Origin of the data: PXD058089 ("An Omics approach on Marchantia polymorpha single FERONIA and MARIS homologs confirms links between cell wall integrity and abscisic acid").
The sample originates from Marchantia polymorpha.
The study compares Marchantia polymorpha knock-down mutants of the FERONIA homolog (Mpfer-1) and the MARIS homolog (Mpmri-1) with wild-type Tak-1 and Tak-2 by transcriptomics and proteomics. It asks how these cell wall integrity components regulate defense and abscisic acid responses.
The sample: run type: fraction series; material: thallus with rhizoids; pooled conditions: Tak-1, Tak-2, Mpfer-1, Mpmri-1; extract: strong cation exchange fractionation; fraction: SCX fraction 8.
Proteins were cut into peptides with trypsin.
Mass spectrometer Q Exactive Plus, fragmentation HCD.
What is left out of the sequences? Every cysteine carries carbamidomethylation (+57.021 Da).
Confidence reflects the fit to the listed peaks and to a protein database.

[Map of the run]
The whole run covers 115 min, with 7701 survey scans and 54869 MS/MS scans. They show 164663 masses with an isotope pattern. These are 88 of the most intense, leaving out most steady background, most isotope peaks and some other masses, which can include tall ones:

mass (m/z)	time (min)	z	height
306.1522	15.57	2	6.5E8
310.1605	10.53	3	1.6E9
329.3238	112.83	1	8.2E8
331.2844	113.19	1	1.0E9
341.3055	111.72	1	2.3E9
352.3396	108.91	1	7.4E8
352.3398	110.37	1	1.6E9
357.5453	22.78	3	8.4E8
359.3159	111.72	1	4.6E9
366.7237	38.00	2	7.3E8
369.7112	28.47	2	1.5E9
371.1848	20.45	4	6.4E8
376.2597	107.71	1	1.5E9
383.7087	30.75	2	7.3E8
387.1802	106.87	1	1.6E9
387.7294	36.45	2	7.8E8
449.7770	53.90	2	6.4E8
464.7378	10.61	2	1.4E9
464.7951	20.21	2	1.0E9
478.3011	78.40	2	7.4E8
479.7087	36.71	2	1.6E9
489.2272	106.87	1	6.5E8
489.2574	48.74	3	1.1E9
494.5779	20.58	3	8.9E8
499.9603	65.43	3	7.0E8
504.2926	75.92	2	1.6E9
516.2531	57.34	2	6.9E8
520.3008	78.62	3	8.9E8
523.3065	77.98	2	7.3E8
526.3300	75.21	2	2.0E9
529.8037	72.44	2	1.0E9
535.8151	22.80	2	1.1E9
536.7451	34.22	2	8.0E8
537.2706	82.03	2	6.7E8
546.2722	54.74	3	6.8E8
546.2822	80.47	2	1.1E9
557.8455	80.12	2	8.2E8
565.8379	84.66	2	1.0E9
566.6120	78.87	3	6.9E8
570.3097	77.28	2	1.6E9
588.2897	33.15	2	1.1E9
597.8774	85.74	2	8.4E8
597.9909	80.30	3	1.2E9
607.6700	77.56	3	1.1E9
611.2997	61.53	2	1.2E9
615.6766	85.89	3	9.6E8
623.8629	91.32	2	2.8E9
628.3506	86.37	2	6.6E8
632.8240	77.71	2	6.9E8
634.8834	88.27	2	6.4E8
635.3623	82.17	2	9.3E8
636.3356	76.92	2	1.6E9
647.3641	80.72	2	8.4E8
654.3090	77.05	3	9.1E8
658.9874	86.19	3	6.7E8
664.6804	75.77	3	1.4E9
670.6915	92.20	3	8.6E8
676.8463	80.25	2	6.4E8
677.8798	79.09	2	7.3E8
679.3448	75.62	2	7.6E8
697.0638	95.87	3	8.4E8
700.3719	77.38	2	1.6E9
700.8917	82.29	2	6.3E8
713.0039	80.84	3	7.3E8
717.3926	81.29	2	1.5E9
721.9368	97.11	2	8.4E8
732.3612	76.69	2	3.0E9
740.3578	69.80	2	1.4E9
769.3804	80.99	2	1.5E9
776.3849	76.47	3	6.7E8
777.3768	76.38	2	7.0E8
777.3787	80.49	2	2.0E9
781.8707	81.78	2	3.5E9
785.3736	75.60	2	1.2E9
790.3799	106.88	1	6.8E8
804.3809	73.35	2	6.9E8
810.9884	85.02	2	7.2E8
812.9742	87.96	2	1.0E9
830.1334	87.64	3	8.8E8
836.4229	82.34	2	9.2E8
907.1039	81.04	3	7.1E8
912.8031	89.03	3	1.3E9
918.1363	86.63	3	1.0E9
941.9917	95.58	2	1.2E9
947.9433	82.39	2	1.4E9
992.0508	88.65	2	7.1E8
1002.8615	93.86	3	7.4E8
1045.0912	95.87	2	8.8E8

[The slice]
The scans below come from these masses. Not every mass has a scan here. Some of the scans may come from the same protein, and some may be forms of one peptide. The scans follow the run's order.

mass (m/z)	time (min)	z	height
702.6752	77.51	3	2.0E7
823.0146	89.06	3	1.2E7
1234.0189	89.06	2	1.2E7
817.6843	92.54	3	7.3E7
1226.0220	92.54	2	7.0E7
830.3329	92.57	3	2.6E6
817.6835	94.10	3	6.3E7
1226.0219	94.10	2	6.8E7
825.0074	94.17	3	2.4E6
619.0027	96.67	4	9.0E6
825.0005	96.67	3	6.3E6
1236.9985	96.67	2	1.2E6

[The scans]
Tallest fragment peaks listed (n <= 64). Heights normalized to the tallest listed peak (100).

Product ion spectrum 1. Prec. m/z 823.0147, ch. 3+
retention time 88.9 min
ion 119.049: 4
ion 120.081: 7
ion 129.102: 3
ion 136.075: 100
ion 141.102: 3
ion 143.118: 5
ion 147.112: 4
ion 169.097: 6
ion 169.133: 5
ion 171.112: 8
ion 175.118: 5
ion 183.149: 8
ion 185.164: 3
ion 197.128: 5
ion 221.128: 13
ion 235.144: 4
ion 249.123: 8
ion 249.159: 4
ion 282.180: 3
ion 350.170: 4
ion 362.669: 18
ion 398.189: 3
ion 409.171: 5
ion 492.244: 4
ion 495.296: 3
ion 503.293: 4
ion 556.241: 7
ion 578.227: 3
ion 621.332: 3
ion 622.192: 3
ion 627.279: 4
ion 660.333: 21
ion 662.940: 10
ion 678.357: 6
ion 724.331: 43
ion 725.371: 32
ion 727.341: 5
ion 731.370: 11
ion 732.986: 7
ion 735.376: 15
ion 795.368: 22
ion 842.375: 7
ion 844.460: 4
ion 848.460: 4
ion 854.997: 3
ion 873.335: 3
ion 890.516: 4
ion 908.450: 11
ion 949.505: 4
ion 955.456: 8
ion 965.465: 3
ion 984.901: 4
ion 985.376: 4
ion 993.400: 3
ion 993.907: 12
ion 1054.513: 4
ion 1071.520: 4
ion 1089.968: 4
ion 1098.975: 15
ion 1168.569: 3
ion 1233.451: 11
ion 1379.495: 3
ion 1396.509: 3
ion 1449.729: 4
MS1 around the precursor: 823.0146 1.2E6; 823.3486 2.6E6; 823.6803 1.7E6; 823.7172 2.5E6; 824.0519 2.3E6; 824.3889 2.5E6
Candidate sequences: {"TFTFDNM(+15.99)MNDYYIAPAFM(+15.99)DK": 0.85, "TFTFDNMM(+15.99)NDYYIAPAFM(+15.99)DK": 0.15}
These differ only in where the modification sits.
Protein: Ribulose bisphosphate carboxylase/oxygenase activase, chloroplastic (AXG93_3242s1460, A0A176WIP6)
What each peak is (first sequence): 136.08 [imm Y], 724.33 [y6], 795.37 [y7], 660.33 [y6-64], 362.67 [y6(2+)], 221.13 [a2], 908.45 [y8], 1233.45 [b10], 731.37 [y7-64], 249.12 [b2], 120.08 [imm F], 556.24 [y4], 169.10 [AP internal], 409.17 [y3], 1071.52 [y9], 627.28 [y5], 350.17 [b3], 492.24 [y4-64], 147.11 [y1], 1396.51 [b11], 578.23 [PAFM(+15.99)D internal], 1379.50 [b11-17], 873.34 [b7], 282.18 [IAP internal], 398.19 [y7(2+)], 141.10 [AP-28 internal], 129.10 [y1-18]

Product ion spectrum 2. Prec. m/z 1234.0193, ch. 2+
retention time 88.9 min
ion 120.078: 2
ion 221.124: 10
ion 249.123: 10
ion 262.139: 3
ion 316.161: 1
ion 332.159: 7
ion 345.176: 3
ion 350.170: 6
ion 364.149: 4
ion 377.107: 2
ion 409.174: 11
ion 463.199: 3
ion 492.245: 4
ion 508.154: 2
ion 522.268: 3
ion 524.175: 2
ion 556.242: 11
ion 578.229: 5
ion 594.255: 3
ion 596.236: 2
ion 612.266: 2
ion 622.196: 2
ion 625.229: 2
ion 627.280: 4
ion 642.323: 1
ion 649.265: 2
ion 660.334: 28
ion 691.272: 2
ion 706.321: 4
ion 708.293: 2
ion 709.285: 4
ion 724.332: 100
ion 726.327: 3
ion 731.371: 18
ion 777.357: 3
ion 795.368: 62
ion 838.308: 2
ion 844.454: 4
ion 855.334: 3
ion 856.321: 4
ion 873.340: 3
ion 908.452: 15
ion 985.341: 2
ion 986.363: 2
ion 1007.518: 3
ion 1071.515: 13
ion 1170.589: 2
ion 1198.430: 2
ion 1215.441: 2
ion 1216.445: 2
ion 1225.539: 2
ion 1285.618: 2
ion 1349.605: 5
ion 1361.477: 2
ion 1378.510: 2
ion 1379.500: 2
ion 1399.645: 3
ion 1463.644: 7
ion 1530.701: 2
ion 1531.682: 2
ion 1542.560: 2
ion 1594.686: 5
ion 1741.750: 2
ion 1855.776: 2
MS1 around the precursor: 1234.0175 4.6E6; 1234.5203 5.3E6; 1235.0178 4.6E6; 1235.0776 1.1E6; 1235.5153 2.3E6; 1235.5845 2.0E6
The same neutral mass as scan 1, at another charge and at about the same time. Shared peaks include that scan's b7, y3, y4, y5, y6, y7, y8 and y9.
Candidate sequences: {"TFTFDNM(+15.99)MNDYYIAPAFM(+15.99)DK": 0.99}
Protein: Ribulose bisphosphate carboxylase/oxygenase activase, chloroplastic (AXG93_3242s1460, A0A176WIP6)
What each peak is: 724.33 [y6], 795.37 [y7], 660.33 [y6-64], 731.37 [y7-64], 908.45 [y8], 1071.52 [y9], 409.17 [y3], 556.24 [y4], 249.12 [b2], 1463.64 [y12], 332.16 [b3-18], 350.17 [b3], 1349.61 [y11], 578.23 [PAFM(+15.99)D internal], 1594.69 [y13], 627.28 [y5], 844.45 [y8-64], 856.32 [b7-17], 706.32 [y6-18], 709.29 [b6-17], 364.15 [TFD internal], 492.25 [y4-64], 777.36 [y7-18], 873.34 [b7], 855.33 [b7-18], 1007.52 [y9-64], 262.14 [y2], 1399.65 [y12-64], 594.26 [b5-18], 345.18 [y3-64], 463.20 [PAFM(+15.99) internal], 508.15 [DNM(+15.99)M internal], 1379.50 [b11-17], 1378.51 [b11-18], 612.27 [b5], 1542.56 [b12-17], 708.29 [b6-18], 1216.45 [b10-18 iso1], 1855.78 [y15], 1215.44 [b10-18]

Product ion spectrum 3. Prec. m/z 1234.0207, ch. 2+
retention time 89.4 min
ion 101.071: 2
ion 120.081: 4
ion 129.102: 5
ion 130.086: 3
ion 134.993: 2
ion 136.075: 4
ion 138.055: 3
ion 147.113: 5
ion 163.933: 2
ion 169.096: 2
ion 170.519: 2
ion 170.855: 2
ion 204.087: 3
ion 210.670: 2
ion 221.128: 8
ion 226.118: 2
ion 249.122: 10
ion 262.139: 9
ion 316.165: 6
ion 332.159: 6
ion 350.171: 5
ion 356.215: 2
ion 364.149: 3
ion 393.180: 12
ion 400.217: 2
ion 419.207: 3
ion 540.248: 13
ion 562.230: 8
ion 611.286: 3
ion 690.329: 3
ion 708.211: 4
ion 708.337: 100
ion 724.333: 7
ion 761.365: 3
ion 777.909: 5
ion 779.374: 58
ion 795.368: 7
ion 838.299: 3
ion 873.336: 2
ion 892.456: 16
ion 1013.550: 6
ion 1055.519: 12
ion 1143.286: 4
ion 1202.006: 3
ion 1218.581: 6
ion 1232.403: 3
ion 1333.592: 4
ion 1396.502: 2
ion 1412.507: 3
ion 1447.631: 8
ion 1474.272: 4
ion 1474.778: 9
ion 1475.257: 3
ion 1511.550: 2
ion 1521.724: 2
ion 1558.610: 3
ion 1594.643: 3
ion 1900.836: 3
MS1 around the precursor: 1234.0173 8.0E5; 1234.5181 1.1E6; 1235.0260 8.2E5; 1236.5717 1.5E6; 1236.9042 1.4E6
Same precursor as scan 2. A modification may sit on another residue here, which would move the fragments between the two sites. Recurring here: that scan's b2, b3, b7 and y2.
Candidate sequences: {"TFTFDNM(+15.99)M(+15.99)NDYYIAPAFMDK": 0.99}
Protein: Ribulose bisphosphate carboxylase/oxygenase activase, chloroplastic (AXG93_3242s1460, A0A176WIP6)
What each peak is: 708.34 [y6], 779.37 [y7], 892.46 [y8], 540.25 [y4], 393.18 [y3], 1055.52 [y9], 249.12 [b2], 262.14 [y2], 221.13 [a2], 562.23 [PAFMD internal], 724.33 [y12(2+)], 332.16 [b3-18], 1218.58 [y10], 316.17 [PAF internal], 129.10 [y1-18], 147.11 [y1], 350.17 [b3], 120.08 [imm F], 136.08 [imm Y], 1333.59 [y11], 1412.51 [b11], 130.09 [y1-17], 364.15 [TFD internal], 690.33 [y6-18], 611.29 [y5], 761.37 [y7-18], 1232.40 [b10-17], 169.10 [AP internal], 873.34 [b7]

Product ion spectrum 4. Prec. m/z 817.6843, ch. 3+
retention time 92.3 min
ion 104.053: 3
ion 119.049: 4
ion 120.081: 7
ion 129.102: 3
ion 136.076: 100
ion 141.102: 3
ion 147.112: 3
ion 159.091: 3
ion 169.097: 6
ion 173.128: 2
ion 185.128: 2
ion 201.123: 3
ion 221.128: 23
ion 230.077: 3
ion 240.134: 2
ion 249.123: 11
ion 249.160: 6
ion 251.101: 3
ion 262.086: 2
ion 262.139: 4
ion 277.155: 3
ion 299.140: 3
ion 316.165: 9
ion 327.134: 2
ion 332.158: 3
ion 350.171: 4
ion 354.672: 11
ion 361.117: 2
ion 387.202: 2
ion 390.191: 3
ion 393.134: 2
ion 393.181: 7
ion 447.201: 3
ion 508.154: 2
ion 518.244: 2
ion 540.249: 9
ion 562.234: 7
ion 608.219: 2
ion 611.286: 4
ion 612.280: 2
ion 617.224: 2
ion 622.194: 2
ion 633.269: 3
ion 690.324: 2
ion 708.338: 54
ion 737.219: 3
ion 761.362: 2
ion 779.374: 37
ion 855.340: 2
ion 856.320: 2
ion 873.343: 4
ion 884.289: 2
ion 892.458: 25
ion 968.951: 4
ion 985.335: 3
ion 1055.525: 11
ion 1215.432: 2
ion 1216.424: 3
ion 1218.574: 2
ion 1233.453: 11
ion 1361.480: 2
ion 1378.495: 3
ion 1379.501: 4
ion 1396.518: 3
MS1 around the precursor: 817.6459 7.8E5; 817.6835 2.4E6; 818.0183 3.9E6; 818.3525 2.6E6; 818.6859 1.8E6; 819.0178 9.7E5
Compared with scan 1, the neutral mass is about 15.99 Da lighter. Shared peaks include scan 1's b2, b3, b7, b10, b11 and y1. Moved by the same mass, divided by the ion's charge: scan 1's y3 to 393.18, y4 to 540.25, y5 to 611.29, y6 to 708.34, y6(2+) to 354.67.
Candidate sequences: {"TFTFDNM(+15.99)MNDYYIAPAFMDK": 0.99}
Protein: Ribulose bisphosphate carboxylase/oxygenase activase, chloroplastic (AXG93_3242s1460, A0A176WIP6)
What each peak is: 136.08 [imm Y], 708.34 [y6], 779.37 [y7], 892.46 [y8], 221.13 [a2], 249.12 [b2], 1055.53 [y9], 354.67 [y6(2+)], 1233.45 [b10], 540.25 [y4], 316.17 [PAF internal], 120.08 [imm F], 393.18 [y3], 562.23 [PAFMD internal], 169.10 [AP internal], 249.16 [YI-28 internal], 262.14 [y2], 611.29 [y5], 350.17 [b3], 873.34 [b7], 1379.50 [b11-17], 277.16 [YI internal], 141.10 [AP-28 internal], 104.05 [imm M], 230.08 [DN internal], 1396.52 [b11], 147.11 [y1], 129.10 [y1-18], 299.14 [YY-28 internal], 1216.42 [b10-17], 1378.50 [b11-18], 390.19 [y7(2+)], 332.16 [b3-18], 855.34 [b7-18], 185.13 [IA internal], 387.20 [APAF internal], 761.36 [y7-18], 856.32 [b7-17], 508.15 [DNM(+15.99)M internal], 690.32 [y6-18], 327.13 [YY internal], 240.13 [APA internal], 361.12 [MND internal], 262.09 [NM(+15.99) internal]

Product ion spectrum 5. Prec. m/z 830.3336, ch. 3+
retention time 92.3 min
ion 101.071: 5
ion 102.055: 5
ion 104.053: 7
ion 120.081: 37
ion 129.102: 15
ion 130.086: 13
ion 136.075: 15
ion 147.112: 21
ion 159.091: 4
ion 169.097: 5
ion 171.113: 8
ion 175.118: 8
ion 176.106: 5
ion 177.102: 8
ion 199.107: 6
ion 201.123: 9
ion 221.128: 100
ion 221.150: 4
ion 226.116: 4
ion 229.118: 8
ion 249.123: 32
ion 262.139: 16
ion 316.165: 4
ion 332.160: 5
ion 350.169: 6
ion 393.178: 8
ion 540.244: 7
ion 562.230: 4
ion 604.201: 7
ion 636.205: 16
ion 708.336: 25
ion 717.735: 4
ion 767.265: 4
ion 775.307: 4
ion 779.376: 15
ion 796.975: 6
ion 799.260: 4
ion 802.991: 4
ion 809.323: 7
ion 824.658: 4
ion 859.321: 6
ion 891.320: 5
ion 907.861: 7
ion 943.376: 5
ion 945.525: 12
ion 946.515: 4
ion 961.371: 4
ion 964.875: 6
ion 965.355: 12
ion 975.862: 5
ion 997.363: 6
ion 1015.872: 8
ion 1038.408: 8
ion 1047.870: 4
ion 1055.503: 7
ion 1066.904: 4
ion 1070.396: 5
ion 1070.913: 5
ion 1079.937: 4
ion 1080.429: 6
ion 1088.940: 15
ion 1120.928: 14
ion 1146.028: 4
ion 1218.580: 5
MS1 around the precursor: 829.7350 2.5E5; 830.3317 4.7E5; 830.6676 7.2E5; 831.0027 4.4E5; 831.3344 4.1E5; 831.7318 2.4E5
Candidate sequences: {"TFTFDNMM(+15.99)NDYYIAPAFMDK + a potassium ion in place of a proton (+37.956 Da) (site open)": 0.45, "TFTFDNM(+15.99)MNDYYIAPAFMDK, carrying a potassium ion in place of a proton (+37.956 Da) at an undetermined site": 0.45}
These differ only in where the modification sits.
Protein: Ribulose bisphosphate carboxylase/oxygenase activase, chloroplastic (AXG93_3242s1460, A0A176WIP6)
What each peak is (first sequence): 221.13 [a2], 120.08 [imm F], 249.12 [b2], 708.34 [y6], 147.11 [y1], 262.14 [y2], 136.08 [imm Y], 1088.94 [y18-64(2+)], 129.10 [y1-18], 779.38 [y7], 1120.93 [y18(2+)], 130.09 [y1-17], 393.18 [y3], 1038.41 [y17-64(2+)], 104.05 [imm M], 1055.50 [y9], 540.24 [y4], 350.17 [b3], 169.10 [AP internal], 332.16 [b3-18], 1218.58 [y10], 1070.40 [y17(2+)], 562.23 [PAFMD internal], 824.66 [precursor-17(3+)], 316.17 [PAF internal]

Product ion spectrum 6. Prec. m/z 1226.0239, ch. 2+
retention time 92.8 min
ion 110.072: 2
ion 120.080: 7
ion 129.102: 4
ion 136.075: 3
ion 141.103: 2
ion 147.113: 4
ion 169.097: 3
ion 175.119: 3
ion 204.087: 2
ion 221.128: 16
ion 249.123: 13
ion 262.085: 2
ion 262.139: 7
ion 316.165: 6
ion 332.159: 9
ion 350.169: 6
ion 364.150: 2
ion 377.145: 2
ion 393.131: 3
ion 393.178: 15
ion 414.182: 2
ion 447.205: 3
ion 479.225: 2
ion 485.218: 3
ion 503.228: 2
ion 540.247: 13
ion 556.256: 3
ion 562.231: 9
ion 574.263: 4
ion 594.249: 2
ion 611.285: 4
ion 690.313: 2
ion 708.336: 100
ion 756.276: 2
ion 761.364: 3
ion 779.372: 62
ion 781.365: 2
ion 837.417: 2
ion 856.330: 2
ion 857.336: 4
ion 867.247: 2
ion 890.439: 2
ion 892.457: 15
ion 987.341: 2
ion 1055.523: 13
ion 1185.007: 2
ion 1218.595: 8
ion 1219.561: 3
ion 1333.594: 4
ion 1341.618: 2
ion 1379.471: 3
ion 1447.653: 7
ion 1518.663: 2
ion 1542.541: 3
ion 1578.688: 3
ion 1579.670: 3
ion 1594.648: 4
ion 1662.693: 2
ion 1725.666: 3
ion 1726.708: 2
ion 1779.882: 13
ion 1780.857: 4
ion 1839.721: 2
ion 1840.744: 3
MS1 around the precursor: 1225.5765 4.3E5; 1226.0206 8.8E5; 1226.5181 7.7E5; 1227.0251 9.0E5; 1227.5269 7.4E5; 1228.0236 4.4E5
The same neutral mass as scan 4, at another charge. The peaks in common include scan 4's y2, y3, y4, y5, y6, y7, y8 and y9.
Candidate sequences: {"TFTFDNM(+15.99)MNDYYIAPAFMDK": 0.90, "TFTFDNMM(+15.99)NDYYIAPAFMDK": 0.10}
These differ only in where the modification sits.
Protein: Ribulose bisphosphate carboxylase/oxygenase activase, chloroplastic (AXG93_3242s1460, A0A176WIP6)
What each peak is (first sequence): 708.34 [y6], 779.37 [y7], 221.13 [a2], 393.18 [y3], 892.46 [y8], 1055.52 [y9], 540.25 [y4], 249.12 [b2], 562.23 [PAFMD internal], 332.16 [b3-18], 1218.60 [y10], 262.14 [y2], 1447.65 [y12], 120.08 [imm F], 316.17 [PAF internal], 350.17 [b3], 147.11 [y1], 129.10 [y1-18], 611.29 [y5], 1578.69 [y13], 136.08 [imm Y], 169.10 [AP internal], 1542.54 [b12-17], 1840.74 [b15], 447.21 [PAFM internal], 761.36 [y7-18], 364.15 [TFD internal], 594.25 [b5-18], 377.15 [FDN internal], 262.09 [NM(+15.99) internal], 141.10 [AP-28 internal], 479.23 [b4-18]

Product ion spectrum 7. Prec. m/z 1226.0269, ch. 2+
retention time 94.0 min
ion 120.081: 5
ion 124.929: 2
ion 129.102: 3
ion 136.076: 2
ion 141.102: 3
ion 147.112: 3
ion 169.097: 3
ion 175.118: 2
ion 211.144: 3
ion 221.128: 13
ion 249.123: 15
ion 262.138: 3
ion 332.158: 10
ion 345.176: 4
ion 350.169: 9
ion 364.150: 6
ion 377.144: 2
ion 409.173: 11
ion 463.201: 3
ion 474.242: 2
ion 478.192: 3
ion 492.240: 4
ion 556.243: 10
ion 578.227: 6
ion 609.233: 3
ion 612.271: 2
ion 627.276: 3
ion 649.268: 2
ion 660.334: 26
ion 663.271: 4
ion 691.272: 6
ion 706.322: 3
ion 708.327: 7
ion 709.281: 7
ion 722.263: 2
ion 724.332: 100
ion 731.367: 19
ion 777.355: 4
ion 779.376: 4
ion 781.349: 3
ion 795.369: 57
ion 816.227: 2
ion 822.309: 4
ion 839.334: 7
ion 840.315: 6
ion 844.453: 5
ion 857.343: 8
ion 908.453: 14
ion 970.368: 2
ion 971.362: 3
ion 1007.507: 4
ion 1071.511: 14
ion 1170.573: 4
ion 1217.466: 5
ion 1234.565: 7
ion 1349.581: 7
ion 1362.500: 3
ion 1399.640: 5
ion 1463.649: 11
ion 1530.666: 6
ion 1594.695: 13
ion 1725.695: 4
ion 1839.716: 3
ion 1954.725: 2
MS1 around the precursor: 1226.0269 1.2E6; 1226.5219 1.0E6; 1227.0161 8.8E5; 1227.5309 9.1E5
The same precursor as scan 6. A modification may sit on another residue here, which would move the fragments between the two sites. The peaks in common include scan 6's b2, b3, y1 and y2.
Candidate sequences: {"TFTFDNMMNDYYIAPAFM(+15.99)DK": 0.99}
Protein: Ribulose bisphosphate carboxylase/oxygenase activase, chloroplastic (AXG93_3242s1460, A0A176WIP6)
What each peak is: 724.33 [y6], 795.37 [y7], 660.33 [y6-64], 731.37 [y7-64], 249.12 [b2], 908.45 [y8], 1071.51 [y9], 1594.70 [y13], 221.13 [a2], 409.17 [y3], 1463.65 [y12], 332.16 [b3-18], 556.24 [y4], 350.17 [b3], 857.34 [b7], 1234.57 [y10], 709.28 [b6-17], 1349.58 [y11], 839.33 [b7-18], 578.23 [PAFM(+15.99)D internal], 840.32 [b7-17], 364.15 [TFD internal], 844.45 [y8-64], 1217.47 [b10], 1399.64 [y12-64], 120.08 [imm F], 777.36 [y7-18], 1170.57 [y10-64], 492.24 [y4-64], 345.18 [y3-64], 627.28 [y5], 463.20 [PAFM(+15.99) internal], 169.10 [AP internal], 1362.50 [b11-18], 971.36 [b8-17], 262.14 [y2], 141.10 [AP-28 internal], 478.19 [TFDN internal], 129.10 [y1-18], 147.11 [y1], 706.32 [y6-18], 377.14 [FDN internal], 970.37 [b8-18], 136.08 [imm Y], 612.27 [b5]

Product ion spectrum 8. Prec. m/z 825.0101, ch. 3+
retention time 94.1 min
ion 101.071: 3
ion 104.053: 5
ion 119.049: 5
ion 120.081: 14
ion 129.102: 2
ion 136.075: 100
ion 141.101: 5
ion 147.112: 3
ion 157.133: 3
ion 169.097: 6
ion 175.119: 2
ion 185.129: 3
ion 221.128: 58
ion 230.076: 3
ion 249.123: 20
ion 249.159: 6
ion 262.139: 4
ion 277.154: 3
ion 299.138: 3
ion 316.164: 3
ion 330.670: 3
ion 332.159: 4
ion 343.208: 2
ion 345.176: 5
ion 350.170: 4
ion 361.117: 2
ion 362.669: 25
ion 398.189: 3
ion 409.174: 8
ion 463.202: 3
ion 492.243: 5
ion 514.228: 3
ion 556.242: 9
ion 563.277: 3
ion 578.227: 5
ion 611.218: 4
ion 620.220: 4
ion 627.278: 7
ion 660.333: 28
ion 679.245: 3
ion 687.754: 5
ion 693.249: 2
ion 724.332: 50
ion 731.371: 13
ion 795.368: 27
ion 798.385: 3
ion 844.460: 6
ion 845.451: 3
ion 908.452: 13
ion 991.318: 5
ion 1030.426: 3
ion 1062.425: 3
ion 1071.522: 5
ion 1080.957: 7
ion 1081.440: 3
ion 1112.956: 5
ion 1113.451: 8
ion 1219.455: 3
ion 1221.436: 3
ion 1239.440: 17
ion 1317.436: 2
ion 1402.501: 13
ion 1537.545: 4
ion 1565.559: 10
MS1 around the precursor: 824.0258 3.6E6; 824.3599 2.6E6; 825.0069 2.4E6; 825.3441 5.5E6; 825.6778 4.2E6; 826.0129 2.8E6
Relative to scan 3, the neutral mass is about 5.98 Da heavier. Recurring here: that scan's b2, b3, y1 and y2.
Candidate sequences: {"TFTFDNMMNDYYIAPAFM(+15.99)DK + a sodium ion in place of a proton (+21.982 Da) (site open)": 0.90}
Protein: Ribulose bisphosphate carboxylase/oxygenase activase, chloroplastic (AXG93_3242s1460, A0A176WIP6)
What each peak is: 136.08 [imm Y], 221.13 [a2], 724.33 [y6], 660.33 [y6-64], 795.37 [y7], 362.67 [y6(2+)], 249.12 [b2], 1239.44 [b10], 120.08 [imm F], 908.45 [y8], 1402.50 [b11], 731.37 [y7-64], 1565.56 [b12], 556.24 [y4], 1113.45 [y18(2+) iso1], 409.17 [y3], 627.28 [y5], 1080.96 [y18-64(2+)], 169.10 [AP internal], 249.16 [YI-28 internal], 1071.52 [y9], 578.23 [PAFM(+15.99)D internal], 1112.96 [y18(2+)], 492.24 [y4-64], 104.05 [imm M], 141.10 [AP-28 internal], 345.18 [y3-64], 262.14 [y2], 350.17 [b3], 332.16 [b3-18], 147.11 [y1], 230.08 [DN internal], 316.16 [PAF internal], 1030.43 [y17-64(2+)], 463.20 [PAFM(+15.99) internal], 563.28 [y5-64], 277.15 [YI internal], 398.19 [y7(2+)], 1221.44 [b10-18], 1062.43 [y17(2+)], 157.13 [IA-28 internal], 330.67 [y6-64(2+)], 185.13 [IA internal], 361.12 [DNM internal], 129.10 [y1-18]

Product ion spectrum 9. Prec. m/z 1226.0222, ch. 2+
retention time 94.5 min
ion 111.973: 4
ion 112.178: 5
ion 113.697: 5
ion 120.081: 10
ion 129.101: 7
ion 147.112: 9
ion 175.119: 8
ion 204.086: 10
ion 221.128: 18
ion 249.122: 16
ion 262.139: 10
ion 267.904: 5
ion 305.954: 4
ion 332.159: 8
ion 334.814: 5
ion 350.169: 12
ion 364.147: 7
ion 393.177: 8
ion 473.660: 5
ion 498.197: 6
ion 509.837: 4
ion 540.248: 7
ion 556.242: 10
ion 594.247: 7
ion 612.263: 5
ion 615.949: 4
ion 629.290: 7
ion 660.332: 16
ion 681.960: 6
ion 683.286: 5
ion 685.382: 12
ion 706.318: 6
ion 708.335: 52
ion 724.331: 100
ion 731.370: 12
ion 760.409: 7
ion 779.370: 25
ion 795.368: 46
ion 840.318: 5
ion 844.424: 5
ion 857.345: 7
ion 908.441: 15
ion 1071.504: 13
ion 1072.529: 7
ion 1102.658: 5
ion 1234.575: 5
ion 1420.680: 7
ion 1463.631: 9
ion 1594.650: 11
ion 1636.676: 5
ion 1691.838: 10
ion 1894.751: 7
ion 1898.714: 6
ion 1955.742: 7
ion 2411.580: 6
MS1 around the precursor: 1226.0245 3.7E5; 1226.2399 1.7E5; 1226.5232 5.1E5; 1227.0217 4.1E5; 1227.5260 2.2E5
The same neutral mass as scan 4, at another charge, but 2 min later. A modification may sit on another residue here, which would move the fragments between the two sites. Recurring here: scan 4's b2, b3, y1 and y2.
Candidate sequences: {"TFTFDNMMNDYYIAPAFM(+15.99)DK": 0.99}
Protein: Ribulose bisphosphate carboxylase/oxygenase activase, chloroplastic (AXG93_3242s1460, A0A176WIP6)
What each peak is: 724.33 [y6], 795.37 [y7], 221.13 [a2], 249.12 [b2], 660.33 [y6-64], 1071.50 [y9], 731.37 [y7-64], 350.17 [b3], 556.24 [y4], 262.14 [y2], 120.08 [imm F], 1463.63 [y12], 147.11 [y1], 332.16 [b3-18], 129.10 [y1-18], 364.15 [TFD internal], 857.35 [b7], 594.25 [b5-18], 706.32 [y6-18], 840.32 [b7-17], 1234.58 [y10], 612.26 [b5]

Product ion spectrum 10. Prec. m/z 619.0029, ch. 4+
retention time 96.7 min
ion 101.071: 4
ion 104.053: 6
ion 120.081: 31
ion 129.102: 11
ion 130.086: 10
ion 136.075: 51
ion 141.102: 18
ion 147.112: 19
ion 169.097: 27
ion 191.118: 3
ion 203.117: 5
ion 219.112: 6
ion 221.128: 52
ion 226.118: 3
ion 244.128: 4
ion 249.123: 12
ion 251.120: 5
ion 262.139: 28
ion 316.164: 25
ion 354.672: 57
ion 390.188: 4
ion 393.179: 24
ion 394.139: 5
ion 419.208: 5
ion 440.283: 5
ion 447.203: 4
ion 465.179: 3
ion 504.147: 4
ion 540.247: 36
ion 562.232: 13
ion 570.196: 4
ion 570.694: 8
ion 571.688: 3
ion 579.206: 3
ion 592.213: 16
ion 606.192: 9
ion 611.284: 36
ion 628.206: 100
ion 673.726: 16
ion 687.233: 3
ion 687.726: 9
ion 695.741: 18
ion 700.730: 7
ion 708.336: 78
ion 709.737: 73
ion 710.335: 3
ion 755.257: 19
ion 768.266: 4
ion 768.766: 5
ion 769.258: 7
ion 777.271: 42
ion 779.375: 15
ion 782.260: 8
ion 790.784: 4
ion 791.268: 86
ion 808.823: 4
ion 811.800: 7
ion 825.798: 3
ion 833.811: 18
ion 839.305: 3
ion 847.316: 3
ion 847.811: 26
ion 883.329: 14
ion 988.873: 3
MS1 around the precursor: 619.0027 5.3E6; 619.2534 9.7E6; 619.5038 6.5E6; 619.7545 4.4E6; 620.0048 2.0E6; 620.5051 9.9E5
Against scan 3, this peptide measures about 5.96 Da heavier. Recurring here: scan 3's b2, y1, y2, y3, y4, y5, y6 and y7.
Candidate sequences: {"TFTFDNMMNDYYIAPAFMDK plus a calcium ion in place of two protons (+37.947 Da), site not determined": 0.90}
Protein: Ribulose bisphosphate carboxylase/oxygenase activase, chloroplastic (AXG93_3242s1460, A0A176WIP6)
What each peak is: 708.34 [y6], 354.67 [y6(2+)], 221.13 [a2], 136.08 [imm Y], 611.28 [y5], 540.25 [y4], 120.08 [imm F], 262.14 [y2], 169.10 [AP internal], 316.16 [PAF internal], 393.18 [y3], 147.11 [y1], 141.10 [AP-28 internal], 779.38 [y7], 562.23 [PAFMD internal], 249.12 [b2], 129.10 [y1-18], 130.09 [y1-17], 104.05 [imm M], 219.11 [AF internal], 394.14 [FMD internal], 447.20 [PAFM internal], 244.13 [y2-18], 808.82 [y13(2+)], 390.19 [y7(2+)], 191.12 [AF-28 internal], 465.18 [AFMD internal], 988.87 [y16(2+)]

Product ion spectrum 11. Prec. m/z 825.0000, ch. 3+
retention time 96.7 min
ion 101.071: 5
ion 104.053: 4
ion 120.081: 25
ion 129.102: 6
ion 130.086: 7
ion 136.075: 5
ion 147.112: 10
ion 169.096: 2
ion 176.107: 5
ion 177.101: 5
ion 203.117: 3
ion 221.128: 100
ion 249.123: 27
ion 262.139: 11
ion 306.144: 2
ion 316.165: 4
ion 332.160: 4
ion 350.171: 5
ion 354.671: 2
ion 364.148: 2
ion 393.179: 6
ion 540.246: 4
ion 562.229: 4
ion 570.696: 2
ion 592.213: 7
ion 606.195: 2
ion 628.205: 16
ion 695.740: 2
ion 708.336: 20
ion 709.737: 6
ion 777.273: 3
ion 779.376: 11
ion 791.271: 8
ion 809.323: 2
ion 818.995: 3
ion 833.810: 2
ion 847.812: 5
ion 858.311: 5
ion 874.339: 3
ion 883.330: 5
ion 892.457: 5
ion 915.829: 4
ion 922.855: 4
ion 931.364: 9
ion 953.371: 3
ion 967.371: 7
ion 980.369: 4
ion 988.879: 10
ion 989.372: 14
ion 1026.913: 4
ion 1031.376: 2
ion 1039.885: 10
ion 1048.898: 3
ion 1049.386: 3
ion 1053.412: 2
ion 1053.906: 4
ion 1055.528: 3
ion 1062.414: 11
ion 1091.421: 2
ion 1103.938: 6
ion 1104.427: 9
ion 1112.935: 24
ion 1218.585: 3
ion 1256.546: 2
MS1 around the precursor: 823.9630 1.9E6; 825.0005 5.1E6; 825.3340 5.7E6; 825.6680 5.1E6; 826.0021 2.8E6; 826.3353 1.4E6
Same neutral mass as scan 10, in a different charge state and at about the same time. Shared peaks include scan 10's y1, y2, y3, y4, y6, y6(2+), y7 and y16(2+).
Candidate sequences: {"TFTFDNMMNDYYIAPAFMDK, carrying a calcium ion in place of two protons (+37.947 Da) at an undetermined site": 0.90}
Protein: Ribulose bisphosphate carboxylase/oxygenase activase, chloroplastic (AXG93_3242s1460, A0A176WIP6)
What each peak is: 221.13 [a2], 249.12 [b2], 120.08 [imm F], 1112.94 [y18(2+)], 708.34 [y6], 1062.41 [y17(2+)], 779.38 [y7], 262.14 [y2], 988.88 [y16(2+)], 147.11 [y1], 1104.43 [y18-17(2+)], 931.36 [y15(2+)], 130.09 [y1-17], 129.10 [y1-18], 1103.94 [y18-18(2+)], 393.18 [y3], 136.08 [imm Y], 350.17 [b3], 892.46 [y8], 540.25 [y4], 332.16 [b3-18], 104.05 [imm M], 922.86 [y15-17(2+)], 316.17 [PAF internal], 980.37 [y16-17(2+)], 1053.91 [y17-17(2+)], 562.23 [PAFMD internal], 819.00 [precursor-18(3+)], 1218.59 [y10], 1055.53 [y9], 874.34 [y14(2+)], 169.10 [AP internal], 354.67 [y6(2+)], 1053.41 [y17-18(2+)], 364.15 [TFD internal], 306.14 [y5(2+)]

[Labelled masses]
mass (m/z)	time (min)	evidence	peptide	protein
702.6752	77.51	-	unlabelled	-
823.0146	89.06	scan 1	TFTFDNM(+15.99)MNDYYIAPAFM(+15.99)DK (site uncertain)	Ribulose bisphosphate carboxylase/oxygenase activase, chloroplastic (A0A176WIP6)
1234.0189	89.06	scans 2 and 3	TFTFDNM(+15.99)MNDYYIAPAFM(+15.99)DK	Ribulose bisphosphate carboxylase/oxygenase activase, chloroplastic (A0A176WIP6)
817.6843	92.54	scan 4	TFTFDNM(+15.99)MNDYYIAPAFMDK	Ribulose bisphosphate carboxylase/oxygenase activase, chloroplastic (A0A176WIP6)
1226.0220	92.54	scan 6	TFTFDNM(+15.99)MNDYYIAPAFMDK (site uncertain)	Ribulose bisphosphate carboxylase/oxygenase activase, chloroplastic (A0A176WIP6)
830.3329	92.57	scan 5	TFTFDNMM(+15.99)NDYYIAPAFMDK + a potassium ion in place of a proton (+37.956 Da) (site open) (site uncertain)	Ribulose bisphosphate carboxylase/oxygenase activase, chloroplastic (A0A176WIP6)
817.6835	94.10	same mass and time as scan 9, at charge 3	TFTFDNMMNDYYIAPAFM(+15.99)DK	Ribulose bisphosphate carboxylase/oxygenase activase, chloroplastic (A0A176WIP6)
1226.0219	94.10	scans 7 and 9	TFTFDNMMNDYYIAPAFM(+15.99)DK	Ribulose bisphosphate carboxylase/oxygenase activase, chloroplastic (A0A176WIP6)
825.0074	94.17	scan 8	TFTFDNMMNDYYIAPAFM(+15.99)DK, carrying a sodium ion in place of a proton (+21.982 Da) at an undetermined site	Ribulose bisphosphate carboxylase/oxygenase activase, chloroplastic (A0A176WIP6)
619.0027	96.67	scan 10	TFTFDNMMNDYYIAPAFMDK + a calcium ion in place of two protons (+37.947 Da) (site open)	Ribulose bisphosphate carboxylase/oxygenase activase, chloroplastic (A0A176WIP6)
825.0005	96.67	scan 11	TFTFDNMMNDYYIAPAFMDK plus a calcium ion in place of two protons (+37.947 Da), site not determined	Ribulose bisphosphate carboxylase/oxygenase activase, chloroplastic (A0A176WIP6)
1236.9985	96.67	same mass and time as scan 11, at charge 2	TFTFDNMMNDYYIAPAFMDK with a calcium ion in place of two protons (+37.947 Da) (unlocalised)	Ribulose bisphosphate carboxylase/oxygenase activase, chloroplastic (A0A176WIP6)